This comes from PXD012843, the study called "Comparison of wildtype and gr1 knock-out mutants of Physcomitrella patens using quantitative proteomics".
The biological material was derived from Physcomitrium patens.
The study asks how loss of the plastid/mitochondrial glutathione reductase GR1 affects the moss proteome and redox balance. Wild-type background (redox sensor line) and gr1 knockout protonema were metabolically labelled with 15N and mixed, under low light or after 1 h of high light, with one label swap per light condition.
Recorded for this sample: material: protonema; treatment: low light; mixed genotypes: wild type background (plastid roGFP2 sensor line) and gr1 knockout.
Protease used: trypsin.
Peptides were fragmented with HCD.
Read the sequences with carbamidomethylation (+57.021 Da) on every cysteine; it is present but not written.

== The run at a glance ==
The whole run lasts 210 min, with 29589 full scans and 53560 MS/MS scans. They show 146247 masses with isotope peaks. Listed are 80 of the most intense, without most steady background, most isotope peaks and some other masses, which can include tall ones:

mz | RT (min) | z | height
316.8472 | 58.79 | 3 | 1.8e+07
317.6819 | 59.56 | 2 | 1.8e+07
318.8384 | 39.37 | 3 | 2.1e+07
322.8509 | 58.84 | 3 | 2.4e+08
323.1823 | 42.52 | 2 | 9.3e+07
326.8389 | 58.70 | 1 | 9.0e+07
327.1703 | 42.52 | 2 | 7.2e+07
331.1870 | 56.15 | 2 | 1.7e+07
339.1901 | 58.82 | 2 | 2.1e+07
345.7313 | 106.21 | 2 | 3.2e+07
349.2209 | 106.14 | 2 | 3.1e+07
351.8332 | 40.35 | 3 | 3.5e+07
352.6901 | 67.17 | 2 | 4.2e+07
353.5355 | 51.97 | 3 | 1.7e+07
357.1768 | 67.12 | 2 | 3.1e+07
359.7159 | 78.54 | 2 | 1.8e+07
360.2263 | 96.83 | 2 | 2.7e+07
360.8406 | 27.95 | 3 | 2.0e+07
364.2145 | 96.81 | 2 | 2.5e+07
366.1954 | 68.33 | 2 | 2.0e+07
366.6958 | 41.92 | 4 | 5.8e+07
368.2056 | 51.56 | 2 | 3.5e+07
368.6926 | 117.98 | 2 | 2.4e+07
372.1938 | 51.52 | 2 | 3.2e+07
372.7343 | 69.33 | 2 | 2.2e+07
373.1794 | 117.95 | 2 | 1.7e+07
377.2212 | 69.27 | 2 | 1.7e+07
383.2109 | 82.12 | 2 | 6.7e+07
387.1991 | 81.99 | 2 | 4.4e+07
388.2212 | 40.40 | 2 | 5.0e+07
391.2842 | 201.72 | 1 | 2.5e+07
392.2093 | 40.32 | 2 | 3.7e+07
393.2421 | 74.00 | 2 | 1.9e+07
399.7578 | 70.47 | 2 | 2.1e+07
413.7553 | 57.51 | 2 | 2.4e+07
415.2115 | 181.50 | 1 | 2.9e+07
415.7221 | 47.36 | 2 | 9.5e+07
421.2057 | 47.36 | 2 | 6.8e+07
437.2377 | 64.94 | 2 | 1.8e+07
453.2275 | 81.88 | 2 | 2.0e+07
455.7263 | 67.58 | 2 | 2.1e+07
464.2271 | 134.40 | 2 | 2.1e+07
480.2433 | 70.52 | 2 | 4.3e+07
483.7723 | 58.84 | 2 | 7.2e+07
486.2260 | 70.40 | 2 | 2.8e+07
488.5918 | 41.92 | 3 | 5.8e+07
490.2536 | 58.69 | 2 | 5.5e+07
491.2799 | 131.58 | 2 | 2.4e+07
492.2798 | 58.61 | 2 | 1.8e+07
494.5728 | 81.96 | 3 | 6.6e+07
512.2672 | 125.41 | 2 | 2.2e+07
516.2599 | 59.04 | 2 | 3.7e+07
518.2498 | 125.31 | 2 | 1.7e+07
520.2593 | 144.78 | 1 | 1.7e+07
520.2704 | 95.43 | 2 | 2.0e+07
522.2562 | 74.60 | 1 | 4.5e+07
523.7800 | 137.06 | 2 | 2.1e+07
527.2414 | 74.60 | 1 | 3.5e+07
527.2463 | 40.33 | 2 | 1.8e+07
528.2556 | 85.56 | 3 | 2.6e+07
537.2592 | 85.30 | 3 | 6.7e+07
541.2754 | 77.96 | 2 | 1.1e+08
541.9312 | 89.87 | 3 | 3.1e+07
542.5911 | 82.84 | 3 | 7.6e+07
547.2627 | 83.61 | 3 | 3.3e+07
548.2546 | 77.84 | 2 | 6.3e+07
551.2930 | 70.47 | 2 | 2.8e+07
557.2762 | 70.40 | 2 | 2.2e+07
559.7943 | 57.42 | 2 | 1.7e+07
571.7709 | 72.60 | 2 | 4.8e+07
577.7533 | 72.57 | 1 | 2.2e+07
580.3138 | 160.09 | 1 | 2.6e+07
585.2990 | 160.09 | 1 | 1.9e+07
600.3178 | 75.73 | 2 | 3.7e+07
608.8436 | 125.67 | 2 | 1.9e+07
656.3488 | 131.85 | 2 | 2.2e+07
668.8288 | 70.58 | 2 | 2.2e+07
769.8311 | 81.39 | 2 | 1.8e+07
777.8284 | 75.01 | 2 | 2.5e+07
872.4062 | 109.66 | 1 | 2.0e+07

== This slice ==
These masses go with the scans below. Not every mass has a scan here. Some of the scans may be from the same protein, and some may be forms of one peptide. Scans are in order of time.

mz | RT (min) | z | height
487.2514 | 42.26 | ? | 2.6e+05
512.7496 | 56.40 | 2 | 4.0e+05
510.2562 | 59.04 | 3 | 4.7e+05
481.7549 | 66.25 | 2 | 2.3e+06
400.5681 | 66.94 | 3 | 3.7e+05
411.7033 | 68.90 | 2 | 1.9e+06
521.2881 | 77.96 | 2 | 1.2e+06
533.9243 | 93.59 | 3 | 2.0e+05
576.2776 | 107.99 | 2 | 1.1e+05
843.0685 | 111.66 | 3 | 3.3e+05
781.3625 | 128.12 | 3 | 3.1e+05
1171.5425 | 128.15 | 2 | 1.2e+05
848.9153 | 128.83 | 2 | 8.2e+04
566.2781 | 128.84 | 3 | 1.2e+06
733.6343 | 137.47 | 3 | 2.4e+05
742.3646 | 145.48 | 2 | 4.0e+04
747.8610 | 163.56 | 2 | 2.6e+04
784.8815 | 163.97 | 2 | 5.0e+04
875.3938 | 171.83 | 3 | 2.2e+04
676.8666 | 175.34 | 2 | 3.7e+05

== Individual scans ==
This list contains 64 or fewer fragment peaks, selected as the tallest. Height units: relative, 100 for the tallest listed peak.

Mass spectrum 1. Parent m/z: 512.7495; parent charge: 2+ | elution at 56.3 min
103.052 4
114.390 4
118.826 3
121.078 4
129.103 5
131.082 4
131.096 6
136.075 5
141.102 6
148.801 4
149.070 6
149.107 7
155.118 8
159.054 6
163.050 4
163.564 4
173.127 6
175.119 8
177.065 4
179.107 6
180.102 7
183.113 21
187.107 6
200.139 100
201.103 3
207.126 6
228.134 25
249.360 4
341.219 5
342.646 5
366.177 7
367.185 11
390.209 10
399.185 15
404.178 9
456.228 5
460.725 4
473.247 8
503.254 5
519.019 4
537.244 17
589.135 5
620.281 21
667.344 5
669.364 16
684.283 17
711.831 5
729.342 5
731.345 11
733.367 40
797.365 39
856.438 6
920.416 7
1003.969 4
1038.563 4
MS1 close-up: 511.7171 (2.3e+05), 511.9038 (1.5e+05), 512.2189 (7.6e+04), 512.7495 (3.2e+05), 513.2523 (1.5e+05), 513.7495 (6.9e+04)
What each peak is: 175.12 (y(1)); 390.21 (y(4)); 537.24 (y(5)); 684.28 (y(6)); 342.65 (y(6) 2+); 797.37 (y(7)); 399.19 (y(7) 2+); 228.13 (b(2)); 341.22 (b(3)); 473.25 (y(5)-CH4SO); 620.28 (y(6)-CH4SO); 733.37 (y(7)-CH4SO); 367.19 (y(7)-CH4SO 2+); 200.14 (a(2))
Proposed peptide: NILM[Oxidation]M[Oxidation]GGTR
Match probability: 75%
Lower-ranked matches: something unlisted (25%)
Source protein: NAD-dependent epimerase/dehydratase domain-containing protein (LOC112275182, A9SEW4), if the peptide is right

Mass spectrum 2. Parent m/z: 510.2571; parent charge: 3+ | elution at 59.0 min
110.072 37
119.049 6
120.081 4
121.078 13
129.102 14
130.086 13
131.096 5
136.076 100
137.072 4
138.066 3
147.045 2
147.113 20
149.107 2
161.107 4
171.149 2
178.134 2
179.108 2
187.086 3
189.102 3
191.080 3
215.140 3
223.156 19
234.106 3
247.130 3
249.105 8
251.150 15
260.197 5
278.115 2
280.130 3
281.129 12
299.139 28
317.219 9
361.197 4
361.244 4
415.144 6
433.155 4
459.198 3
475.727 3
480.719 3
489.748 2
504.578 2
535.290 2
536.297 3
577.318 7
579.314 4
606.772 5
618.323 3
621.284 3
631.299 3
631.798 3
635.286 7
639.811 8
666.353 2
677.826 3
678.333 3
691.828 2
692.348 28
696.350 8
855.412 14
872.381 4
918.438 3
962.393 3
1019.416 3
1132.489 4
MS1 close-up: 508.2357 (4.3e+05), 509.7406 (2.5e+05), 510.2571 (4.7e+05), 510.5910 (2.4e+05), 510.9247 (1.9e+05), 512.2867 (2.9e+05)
What each peak is: 147.11 (y(1)); 260.20 (y(2)); 317.22 (y(3)); 579.31 (y(5)); 489.75 (y(8) 2+); 639.81 (y(11) 2+); 696.35 (y(12) 2+); 251.15 (b(2)); 475.73 (b(8) 2+); 606.77 (b(10) 2+); 635.29 (b(11) 2+); 691.83 (b(12) 2+); 129.10 (y(1)-H2O); 130.09 (y(1)-NH3); 631.30 (y(11)-NH3 2+); 361.20 (b(3)-H2O); 223.16 (a(2)); 504.58 (precursor-NH3 3+); 110.07 (H immonium); 120.08 (F immonium); 631.80 (y(11)-NH3 2+ isotope)
Proposed peptide: HLQGDRQDFDGLK
Match probability: 99%
Source protein: NAD-dependent epimerase/dehydratase domain-containing protein (LOC112275182, A9SEW4)

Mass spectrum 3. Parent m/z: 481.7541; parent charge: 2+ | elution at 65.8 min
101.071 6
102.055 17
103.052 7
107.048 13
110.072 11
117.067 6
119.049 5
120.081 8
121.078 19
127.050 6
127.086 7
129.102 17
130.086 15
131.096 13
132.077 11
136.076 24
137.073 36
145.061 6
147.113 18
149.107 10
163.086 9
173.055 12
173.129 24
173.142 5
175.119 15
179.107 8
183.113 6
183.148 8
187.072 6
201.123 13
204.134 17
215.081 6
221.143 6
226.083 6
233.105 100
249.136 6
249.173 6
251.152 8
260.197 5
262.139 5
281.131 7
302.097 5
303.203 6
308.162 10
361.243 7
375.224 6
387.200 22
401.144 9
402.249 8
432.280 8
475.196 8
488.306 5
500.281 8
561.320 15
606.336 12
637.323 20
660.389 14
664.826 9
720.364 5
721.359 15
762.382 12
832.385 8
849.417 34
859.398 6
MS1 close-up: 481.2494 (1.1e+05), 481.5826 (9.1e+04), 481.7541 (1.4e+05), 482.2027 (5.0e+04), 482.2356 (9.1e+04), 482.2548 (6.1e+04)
What each peak is: 147.11 (y(1)); 262.14 (y(2)); 375.22 (y(3)); 488.31 (y(4)); 762.38 (y(6)); 849.42 (y(7)); 201.12 (b(2)); 475.20 (b(4)); 129.10 (y(1)-H2O); 130.09 (y(1)-NH3); 832.39 (y(7)-NH3); 183.11 (b(2)-H2O); 173.13 (a(2))
Proposed peptide: ISNCIIDK
Match probability: 99%
Source protein: Glucose-1-phosphate adenylyltransferase (LOC112288026, A9TWI2)

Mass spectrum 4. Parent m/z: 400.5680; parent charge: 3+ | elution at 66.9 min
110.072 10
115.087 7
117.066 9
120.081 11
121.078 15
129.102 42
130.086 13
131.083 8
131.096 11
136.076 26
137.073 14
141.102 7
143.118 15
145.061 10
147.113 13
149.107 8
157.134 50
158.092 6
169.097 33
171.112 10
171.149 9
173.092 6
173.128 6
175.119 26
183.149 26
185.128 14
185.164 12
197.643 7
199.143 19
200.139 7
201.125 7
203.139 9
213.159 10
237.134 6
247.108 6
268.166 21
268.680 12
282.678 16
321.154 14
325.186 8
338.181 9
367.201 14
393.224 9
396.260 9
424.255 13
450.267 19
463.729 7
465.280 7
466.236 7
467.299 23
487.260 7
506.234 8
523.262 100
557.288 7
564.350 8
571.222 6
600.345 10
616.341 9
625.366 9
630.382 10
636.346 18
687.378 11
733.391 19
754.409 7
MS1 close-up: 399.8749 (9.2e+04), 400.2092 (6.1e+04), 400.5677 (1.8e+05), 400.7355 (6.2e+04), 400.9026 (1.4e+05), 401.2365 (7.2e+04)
What each peak is: 175.12 (y(1)); 338.18 (y(2)); 466.24 (y(4)); 523.26 (y(5)); 636.35 (y(6)); 733.39 (y(7)); 367.20 (y(7) 2+); 200.14 (b(2)); 467.30 (b(5)); 564.35 (b(6)); 282.68 (b(6) 2+); 158.09 (y(1)-NH3); 321.15 (y(2)-NH3); 506.23 (y(5)-NH3); 450.27 (b(5)-NH3); 600.35 (precursor 2+); 268.17 (int PAV); 325.19 (int PIGG); 396.26 (int KPAV); 136.08 (Y immonium)
Proposed peptide: AKPAVPIGGAYR
Match probability: 80%
Lower-ranked matches: AKPAVPLGGAYR (15%)
Source protein: Glucose-1-phosphate adenylyltransferase (LOC112288026, A9TWI2)

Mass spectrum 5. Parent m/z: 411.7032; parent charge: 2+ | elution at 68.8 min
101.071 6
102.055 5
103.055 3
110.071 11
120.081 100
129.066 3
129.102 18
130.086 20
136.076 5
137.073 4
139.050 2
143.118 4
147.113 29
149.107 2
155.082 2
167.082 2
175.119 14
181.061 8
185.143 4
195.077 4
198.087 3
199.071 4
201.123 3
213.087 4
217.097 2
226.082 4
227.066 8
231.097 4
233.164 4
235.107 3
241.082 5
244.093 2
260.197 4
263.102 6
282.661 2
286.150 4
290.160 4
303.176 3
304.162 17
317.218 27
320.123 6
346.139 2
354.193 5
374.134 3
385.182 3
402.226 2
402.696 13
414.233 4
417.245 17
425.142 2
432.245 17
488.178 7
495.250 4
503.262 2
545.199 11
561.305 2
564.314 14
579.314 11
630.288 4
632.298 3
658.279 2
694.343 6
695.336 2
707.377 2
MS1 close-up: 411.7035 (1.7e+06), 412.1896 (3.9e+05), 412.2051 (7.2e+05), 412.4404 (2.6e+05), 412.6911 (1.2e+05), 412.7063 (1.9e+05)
Relative to scan 2, this peptide measures about 706.36 Da lighter. Recurring here: scan 2's y(1), y(2), y(3) and y(5).
What each peak is: 147.11 (y(1)); 260.20 (y(2)); 317.22 (y(3)); 432.25 (y(4)); 579.31 (y(5)); 290.16 (y(5) 2+); 694.34 (y(6)); 244.09 (b(2)); 129.10 (y(1)-H2O); 130.09 (y(1)-NH3); 414.23 (y(4)-H2O); 561.31 (y(5)-H2O); 226.08 (b(2)-H2O); 227.07 (b(2)-NH3); 374.13 (b(3)-NH3); 488.18 (b(4)-H2O); 545.20 (b(5)-H2O); 658.28 (b(6)-H2O); 101.07 (a(1)); 402.70 (precursor-H2O 2+); 235.11 (int DF-CO); 263.10 (int DF); 320.12 (int FDG); 120.08 (F immonium)
Proposed peptide: QDFDGLK
Match probability: 99%
Source protein: NAD-dependent epimerase/dehydratase domain-containing protein (LOC112275182, A9SEW4)

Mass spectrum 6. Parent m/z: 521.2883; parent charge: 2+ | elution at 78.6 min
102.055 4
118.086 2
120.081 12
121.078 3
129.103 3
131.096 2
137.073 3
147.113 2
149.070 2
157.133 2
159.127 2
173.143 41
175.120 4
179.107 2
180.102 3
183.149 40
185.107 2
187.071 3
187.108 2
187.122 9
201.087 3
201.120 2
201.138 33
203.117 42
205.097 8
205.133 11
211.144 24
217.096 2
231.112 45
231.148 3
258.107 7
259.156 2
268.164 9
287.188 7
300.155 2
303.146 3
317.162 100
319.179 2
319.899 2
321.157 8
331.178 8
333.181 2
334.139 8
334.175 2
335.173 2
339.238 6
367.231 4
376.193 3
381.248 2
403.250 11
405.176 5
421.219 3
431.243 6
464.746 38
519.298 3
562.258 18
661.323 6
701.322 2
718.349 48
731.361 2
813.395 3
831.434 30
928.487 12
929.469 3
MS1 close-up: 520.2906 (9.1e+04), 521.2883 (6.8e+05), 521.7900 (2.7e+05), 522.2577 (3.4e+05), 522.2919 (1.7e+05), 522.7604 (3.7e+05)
What each peak is: 175.12 (y(1)); 376.19 (y(3)); 562.26 (y(5)); 661.32 (y(6)); 718.35 (y(7)); 831.43 (y(8)); 928.49 (y(9)); 464.75 (y(9) 2+); 211.14 (b(2)); 381.25 (b(4)); 701.32 (y(7)-NH3); 183.15 (a(2)); 268.16 (int PLG); 367.23 (int PLGV); 102.06 (E immonium)
Proposed peptide: IPLGVGENSR
Match probability: 99%
Source protein: Glucose-1-phosphate adenylyltransferase (LOC112288026, A9TWI2)

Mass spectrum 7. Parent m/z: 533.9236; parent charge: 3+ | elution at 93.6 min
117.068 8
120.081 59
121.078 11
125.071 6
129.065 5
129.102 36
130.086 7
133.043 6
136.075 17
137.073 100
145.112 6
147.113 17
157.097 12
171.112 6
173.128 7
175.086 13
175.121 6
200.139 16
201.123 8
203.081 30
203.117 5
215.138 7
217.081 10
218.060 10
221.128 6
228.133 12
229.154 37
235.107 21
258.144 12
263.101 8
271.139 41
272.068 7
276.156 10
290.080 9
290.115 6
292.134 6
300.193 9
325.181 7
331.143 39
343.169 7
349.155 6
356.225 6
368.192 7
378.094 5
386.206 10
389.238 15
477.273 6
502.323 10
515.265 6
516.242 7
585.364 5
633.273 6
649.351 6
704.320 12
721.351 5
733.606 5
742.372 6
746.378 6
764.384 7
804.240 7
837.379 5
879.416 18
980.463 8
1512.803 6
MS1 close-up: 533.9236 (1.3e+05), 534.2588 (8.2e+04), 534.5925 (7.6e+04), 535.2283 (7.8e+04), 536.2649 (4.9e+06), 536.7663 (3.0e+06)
What each peak is: 147.11 (y(1)); 276.16 (y(2)); 389.24 (y(3)); 502.32 (y(4)); 649.35 (y(5)); 325.18 (y(5) 2+); 764.38 (y(6)); 879.42 (y(7)); 980.46 (y(8)); 200.14 (b(2)); 386.21 (b(4)); 721.35 (b(7)); 129.10 (y(1)-H2O); 130.09 (y(1)-NH3); 258.14 (y(2)-H2O); 585.36 (y(5)-CH4SO); 746.38 (y(6)-H2O); 368.19 (b(4)-H2O); 515.27 (b(5)-H2O); 516.24 (b(5)-NH3); 704.32 (b(7)-NH3); 378.09 (int DDM[Oxidation]); 120.08 (F immonium)
Proposed peptide: KAADFSTDDM[Oxidation]ILEK
Match probability: 99%
Source protein: NAD-dependent epimerase/dehydratase domain-containing protein (LOC112275182, A9SEW4)

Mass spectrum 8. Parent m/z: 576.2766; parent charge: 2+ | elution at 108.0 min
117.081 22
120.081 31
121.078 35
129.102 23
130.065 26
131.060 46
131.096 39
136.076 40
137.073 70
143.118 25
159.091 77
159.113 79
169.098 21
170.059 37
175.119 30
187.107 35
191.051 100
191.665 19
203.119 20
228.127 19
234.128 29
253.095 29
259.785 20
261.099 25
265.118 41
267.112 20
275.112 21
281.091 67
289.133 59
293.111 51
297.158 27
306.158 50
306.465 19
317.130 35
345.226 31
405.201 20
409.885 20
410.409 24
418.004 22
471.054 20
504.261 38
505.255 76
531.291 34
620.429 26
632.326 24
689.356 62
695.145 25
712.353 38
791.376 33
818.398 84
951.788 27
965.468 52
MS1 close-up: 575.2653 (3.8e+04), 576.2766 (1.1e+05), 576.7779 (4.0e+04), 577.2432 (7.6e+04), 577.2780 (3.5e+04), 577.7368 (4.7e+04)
What each peak is: 175.12 (y(1)); 345.23 (y(3)); 531.29 (y(5)); 689.36 (y(7)); 818.40 (y(8)); 965.47 (y(9)); 306.16 (a(2)); 120.08 (F immonium); 159.09 (W immonium)
Proposed peptide: WFEGTADAVR
Match probability: 98%
Source protein: Glucose-1-phosphate adenylyltransferase (LOC112288026, A9TWI2) (or a close relative)

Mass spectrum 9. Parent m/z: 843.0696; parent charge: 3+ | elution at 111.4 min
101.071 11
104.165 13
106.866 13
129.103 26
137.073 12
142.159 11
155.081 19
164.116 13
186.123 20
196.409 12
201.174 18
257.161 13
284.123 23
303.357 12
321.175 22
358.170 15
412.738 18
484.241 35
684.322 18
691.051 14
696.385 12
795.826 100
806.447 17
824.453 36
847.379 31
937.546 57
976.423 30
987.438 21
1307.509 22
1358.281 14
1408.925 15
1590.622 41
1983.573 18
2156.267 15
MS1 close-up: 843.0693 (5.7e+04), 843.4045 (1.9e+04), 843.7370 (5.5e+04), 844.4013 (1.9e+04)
What each peak is: 321.18 (y(3)); 484.24 (y(4)); 684.32 (y(6)); 847.38 (y(7)); 976.42 (y(8)); 1307.51 (y(11)); 1590.62 (y(14)); 795.83 (y(14) 2+); 186.12 (b(2)); 257.16 (b(3)); 824.45 (b(8)); 412.74 (b(8) 2+); 937.55 (b(9)); 129.10 (y(1)-H2O); 806.45 (b(8)-H2O); 155.08 (int PG); 284.12 (int PGE); 358.17 (int TQQ); 101.07 (Q immonium)
Proposed peptide: GKAPITQQLPGESDEEYAEYSSK
Match probability: 90%
Source protein: NAD-dependent epimerase/dehydratase domain-containing protein (LOC112275182, A9SEW4)

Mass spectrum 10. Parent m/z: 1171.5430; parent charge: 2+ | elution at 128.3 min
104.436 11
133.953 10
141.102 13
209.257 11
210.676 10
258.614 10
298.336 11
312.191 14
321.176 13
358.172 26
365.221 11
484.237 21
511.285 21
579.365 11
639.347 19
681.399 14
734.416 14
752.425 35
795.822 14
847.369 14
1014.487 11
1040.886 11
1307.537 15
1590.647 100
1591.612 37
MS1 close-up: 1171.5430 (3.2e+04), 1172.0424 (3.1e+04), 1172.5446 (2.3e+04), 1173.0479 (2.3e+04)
Against scan 9, this peptide measures about 185.12 Da lighter. Recurring here: scan 9's y(3), y(4), y(7), y(11), y(14) and y(14) 2+. Moved by the same mass: scan 9's b(8) to 639.35 (b(6) here), b(9) to 752.43 (b(7) here).
What each peak is: 321.18 (y(3)); 484.24 (y(4)); 847.37 (y(7)); 1307.54 (y(11)); 1590.65 (y(14)); 795.82 (y(14) 2+); 511.29 (b(5)); 639.35 (b(6)); 752.43 (b(7)); 365.22 (b(4)-H2O); 734.42 (b(7)-H2O); 141.10 (a(2)); 312.19 (int PIT); 358.17 (int TQQ)
Proposed peptide: APITQQLPGESDEEYAEYSSK
Match probability: 90%
Source protein: NAD-dependent epimerase/dehydratase domain-containing protein (LOC112275182, A9SEW4)

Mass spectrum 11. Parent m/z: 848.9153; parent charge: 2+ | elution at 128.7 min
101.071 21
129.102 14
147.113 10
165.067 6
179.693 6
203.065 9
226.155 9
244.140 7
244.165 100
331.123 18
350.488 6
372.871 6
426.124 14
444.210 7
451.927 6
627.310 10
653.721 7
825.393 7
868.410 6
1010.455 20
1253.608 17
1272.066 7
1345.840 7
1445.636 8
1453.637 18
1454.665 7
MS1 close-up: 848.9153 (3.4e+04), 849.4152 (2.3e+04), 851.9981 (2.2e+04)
What each peak is: 147.11 (y(1)); 244.17 (y(2)); 1253.61 (y(11)); 627.31 (y(11) 2+); 203.07 (b(2)); 331.12 (b(3)); 444.21 (b(4)); 825.39 (b(7)); 1453.64 (b(13)); 129.10 (y(1)-H2O); 226.16 (y(2)-H2O); 101.07 (Q immonium)
Proposed peptide: SDQLPHFEVDAVDPK
Match probability: 90%
Source protein: NAD-dependent epimerase/dehydratase domain-containing protein (LOC112275182, A9SEW4)

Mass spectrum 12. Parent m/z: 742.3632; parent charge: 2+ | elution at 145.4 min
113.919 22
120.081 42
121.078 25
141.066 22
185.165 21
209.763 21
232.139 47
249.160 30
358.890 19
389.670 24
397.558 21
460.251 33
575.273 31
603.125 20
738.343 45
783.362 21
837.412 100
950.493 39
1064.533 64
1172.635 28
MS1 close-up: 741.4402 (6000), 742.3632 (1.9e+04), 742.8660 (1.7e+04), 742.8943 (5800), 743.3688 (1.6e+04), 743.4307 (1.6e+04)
What each peak is: 232.14 (y(2)); 460.25 (y(4)); 575.27 (y(5)); 738.34 (y(6)); 837.41 (y(7)); 950.49 (y(8)); 1064.53 (y(9)); 141.07 (b(2)-H2O); 120.08 (F immonium)
Proposed peptide: GTNFNIVYDIN[Deamidated]GR
Match probability: 99%
Source protein: NAD-dependent epimerase/dehydratase domain-containing protein (LOC112275182, A9SEW4)

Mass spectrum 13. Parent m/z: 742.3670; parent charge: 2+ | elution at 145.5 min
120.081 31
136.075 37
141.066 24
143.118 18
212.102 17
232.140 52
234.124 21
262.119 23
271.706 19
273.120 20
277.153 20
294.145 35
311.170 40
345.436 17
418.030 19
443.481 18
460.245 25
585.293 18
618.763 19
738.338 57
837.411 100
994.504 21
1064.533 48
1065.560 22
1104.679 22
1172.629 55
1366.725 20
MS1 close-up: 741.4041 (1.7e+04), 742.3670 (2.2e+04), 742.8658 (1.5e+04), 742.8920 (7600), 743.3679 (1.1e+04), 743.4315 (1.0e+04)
The same precursor as scan 12 and at about the same time. The peaks in common include scan 12's y(2), y(4), y(6), y(7) and y(9).
What each peak is: 232.14 (y(2)); 460.25 (y(4)); 738.34 (y(6)); 837.41 (y(7)); 1064.53 (y(9)); 273.12 (b(3)); 141.07 (b(2)-H2O); 234.12 (int NF-CO); 262.12 (int NF); 120.08 (F immonium); 136.08 (Y immonium)
Proposed peptide: GTNFNIVYDIN[Deamidated]GR
Match probability: 98%
Source protein: NAD-dependent epimerase/dehydratase domain-containing protein (LOC112275182, A9SEW4)

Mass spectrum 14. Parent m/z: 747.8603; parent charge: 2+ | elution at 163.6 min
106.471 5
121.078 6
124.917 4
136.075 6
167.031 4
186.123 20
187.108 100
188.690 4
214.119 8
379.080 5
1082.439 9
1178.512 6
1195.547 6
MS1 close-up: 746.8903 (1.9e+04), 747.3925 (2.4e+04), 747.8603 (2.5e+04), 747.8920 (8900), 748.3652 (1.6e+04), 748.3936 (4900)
What each peak is: 187.11 (y(2)); 1082.44 (b(10)); 1195.55 (b(11)); 1178.51 (b(11)-NH3); 136.08 (Y immonium)
Proposed peptide: YPTANDFGSEIIPA
Match probability: 60%
Lower-ranked matches: something unlisted (40%)
Source protein: Glucose-1-phosphate adenylyltransferase (LOC112288026, A9TWI2), if the peptide is right

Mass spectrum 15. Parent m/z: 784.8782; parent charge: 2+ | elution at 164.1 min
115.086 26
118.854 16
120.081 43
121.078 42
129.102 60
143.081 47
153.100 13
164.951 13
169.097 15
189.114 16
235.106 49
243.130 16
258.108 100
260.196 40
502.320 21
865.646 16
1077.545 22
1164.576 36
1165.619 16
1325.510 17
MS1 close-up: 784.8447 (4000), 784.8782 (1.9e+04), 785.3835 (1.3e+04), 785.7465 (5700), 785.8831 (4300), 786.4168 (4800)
What each peak is: 260.20 (y(2)); 502.32 (y(4)); 1077.55 (y(9)); 1164.58 (y(10)); 143.08 (b(2)); 258.11 (b(3)); 115.09 (a(2)); 235.11 (int FS); 120.08 (F immonium)
Proposed peptide: AADFSTDDMILEKL
Match probability: 90%
Source protein: NAD-dependent epimerase/dehydratase domain-containing protein (LOC112275182, A9SEW4)

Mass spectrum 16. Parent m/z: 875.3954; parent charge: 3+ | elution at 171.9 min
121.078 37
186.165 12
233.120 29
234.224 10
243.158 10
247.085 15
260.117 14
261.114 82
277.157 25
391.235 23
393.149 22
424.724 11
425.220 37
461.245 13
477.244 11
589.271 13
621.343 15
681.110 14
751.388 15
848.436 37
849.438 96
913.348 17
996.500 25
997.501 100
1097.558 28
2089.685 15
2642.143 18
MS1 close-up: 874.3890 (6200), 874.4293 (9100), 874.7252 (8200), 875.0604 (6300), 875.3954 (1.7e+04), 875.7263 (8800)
What each peak is: none made
Proposed peptide: no reliable match

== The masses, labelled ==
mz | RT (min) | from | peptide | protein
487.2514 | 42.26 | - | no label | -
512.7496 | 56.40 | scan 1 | NILM[Oxidation]M[Oxidation]GGTR (uncertain) | NAD-dependent epimerase/dehydratase domain-containing protein (A9SEW4), if the peptide is right
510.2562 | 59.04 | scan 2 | HLQGDRQDFDGLK | NAD-dependent epimerase/dehydratase domain-containing protein (A9SEW4)
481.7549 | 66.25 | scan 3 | ISNCIIDK | Glucose-1-phosphate adenylyltransferase (A9TWI2)
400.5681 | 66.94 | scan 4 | AKPAVPIGGAYR (I or L uncertain) | Glucose-1-phosphate adenylyltransferase (A9TWI2)
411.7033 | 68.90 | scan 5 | QDFDGLK | NAD-dependent epimerase/dehydratase domain-containing protein (A9SEW4)
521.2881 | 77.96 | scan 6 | IPLGVGENSR | Glucose-1-phosphate adenylyltransferase (A9TWI2)
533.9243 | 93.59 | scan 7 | KAADFSTDDM[Oxidation]ILEK | NAD-dependent epimerase/dehydratase domain-containing protein (A9SEW4)
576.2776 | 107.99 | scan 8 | WFEGTADAVR | Glucose-1-phosphate adenylyltransferase (A9TWI2) (or a close relative)
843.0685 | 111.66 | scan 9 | GKAPITQQLPGESDEEYAEYSSK | NAD-dependent epimerase/dehydratase domain-containing protein (A9SEW4)
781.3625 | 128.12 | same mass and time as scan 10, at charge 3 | APITQQLPGESDEEYAEYSSK | NAD-dependent epimerase/dehydratase domain-containing protein (A9SEW4)
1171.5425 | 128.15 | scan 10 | APITQQLPGESDEEYAEYSSK | NAD-dependent epimerase/dehydratase domain-containing protein (A9SEW4)
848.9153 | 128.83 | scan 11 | SDQLPHFEVDAVDPK | NAD-dependent epimerase/dehydratase domain-containing protein (A9SEW4)
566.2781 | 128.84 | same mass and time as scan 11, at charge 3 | SDQLPHFEVDAVDPK | NAD-dependent epimerase/dehydratase domain-containing protein (A9SEW4)
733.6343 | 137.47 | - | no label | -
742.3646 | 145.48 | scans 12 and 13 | GTNFNIVYDIN[Deamidated]GR | NAD-dependent epimerase/dehydratase domain-containing protein (A9SEW4)
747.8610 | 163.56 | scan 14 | YPTANDFGSEIIPA (uncertain) | Glucose-1-phosphate adenylyltransferase (A9TWI2), if the peptide is right
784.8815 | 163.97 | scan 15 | AADFSTDDMILEKL | NAD-dependent epimerase/dehydratase domain-containing protein (A9SEW4)
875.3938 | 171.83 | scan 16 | no label | -
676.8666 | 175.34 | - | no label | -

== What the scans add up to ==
- Scans 2, 5, 7, 9, 10, 11, 12, 13 and 15: 8 peptides of NAD-dependent epimerase/dehydratase domain-containing protein (LOC112275182, A9SEW4). These scans cover residues 124-146, 149-161, 166-178, 208-222 and 398-412 of its 420 residues. Scan 1 may belong here too.
- Scans 3, 4, 6 and 8: 4 peptides of Glucose-1-phosphate adenylyltransferase (LOC112288026, A9TWI2). These scans cover residues 121-132, 196-205 and 468-485 of its 532 residues. 1 of the peptides could also come from a close relative. Scan 14 may belong here too.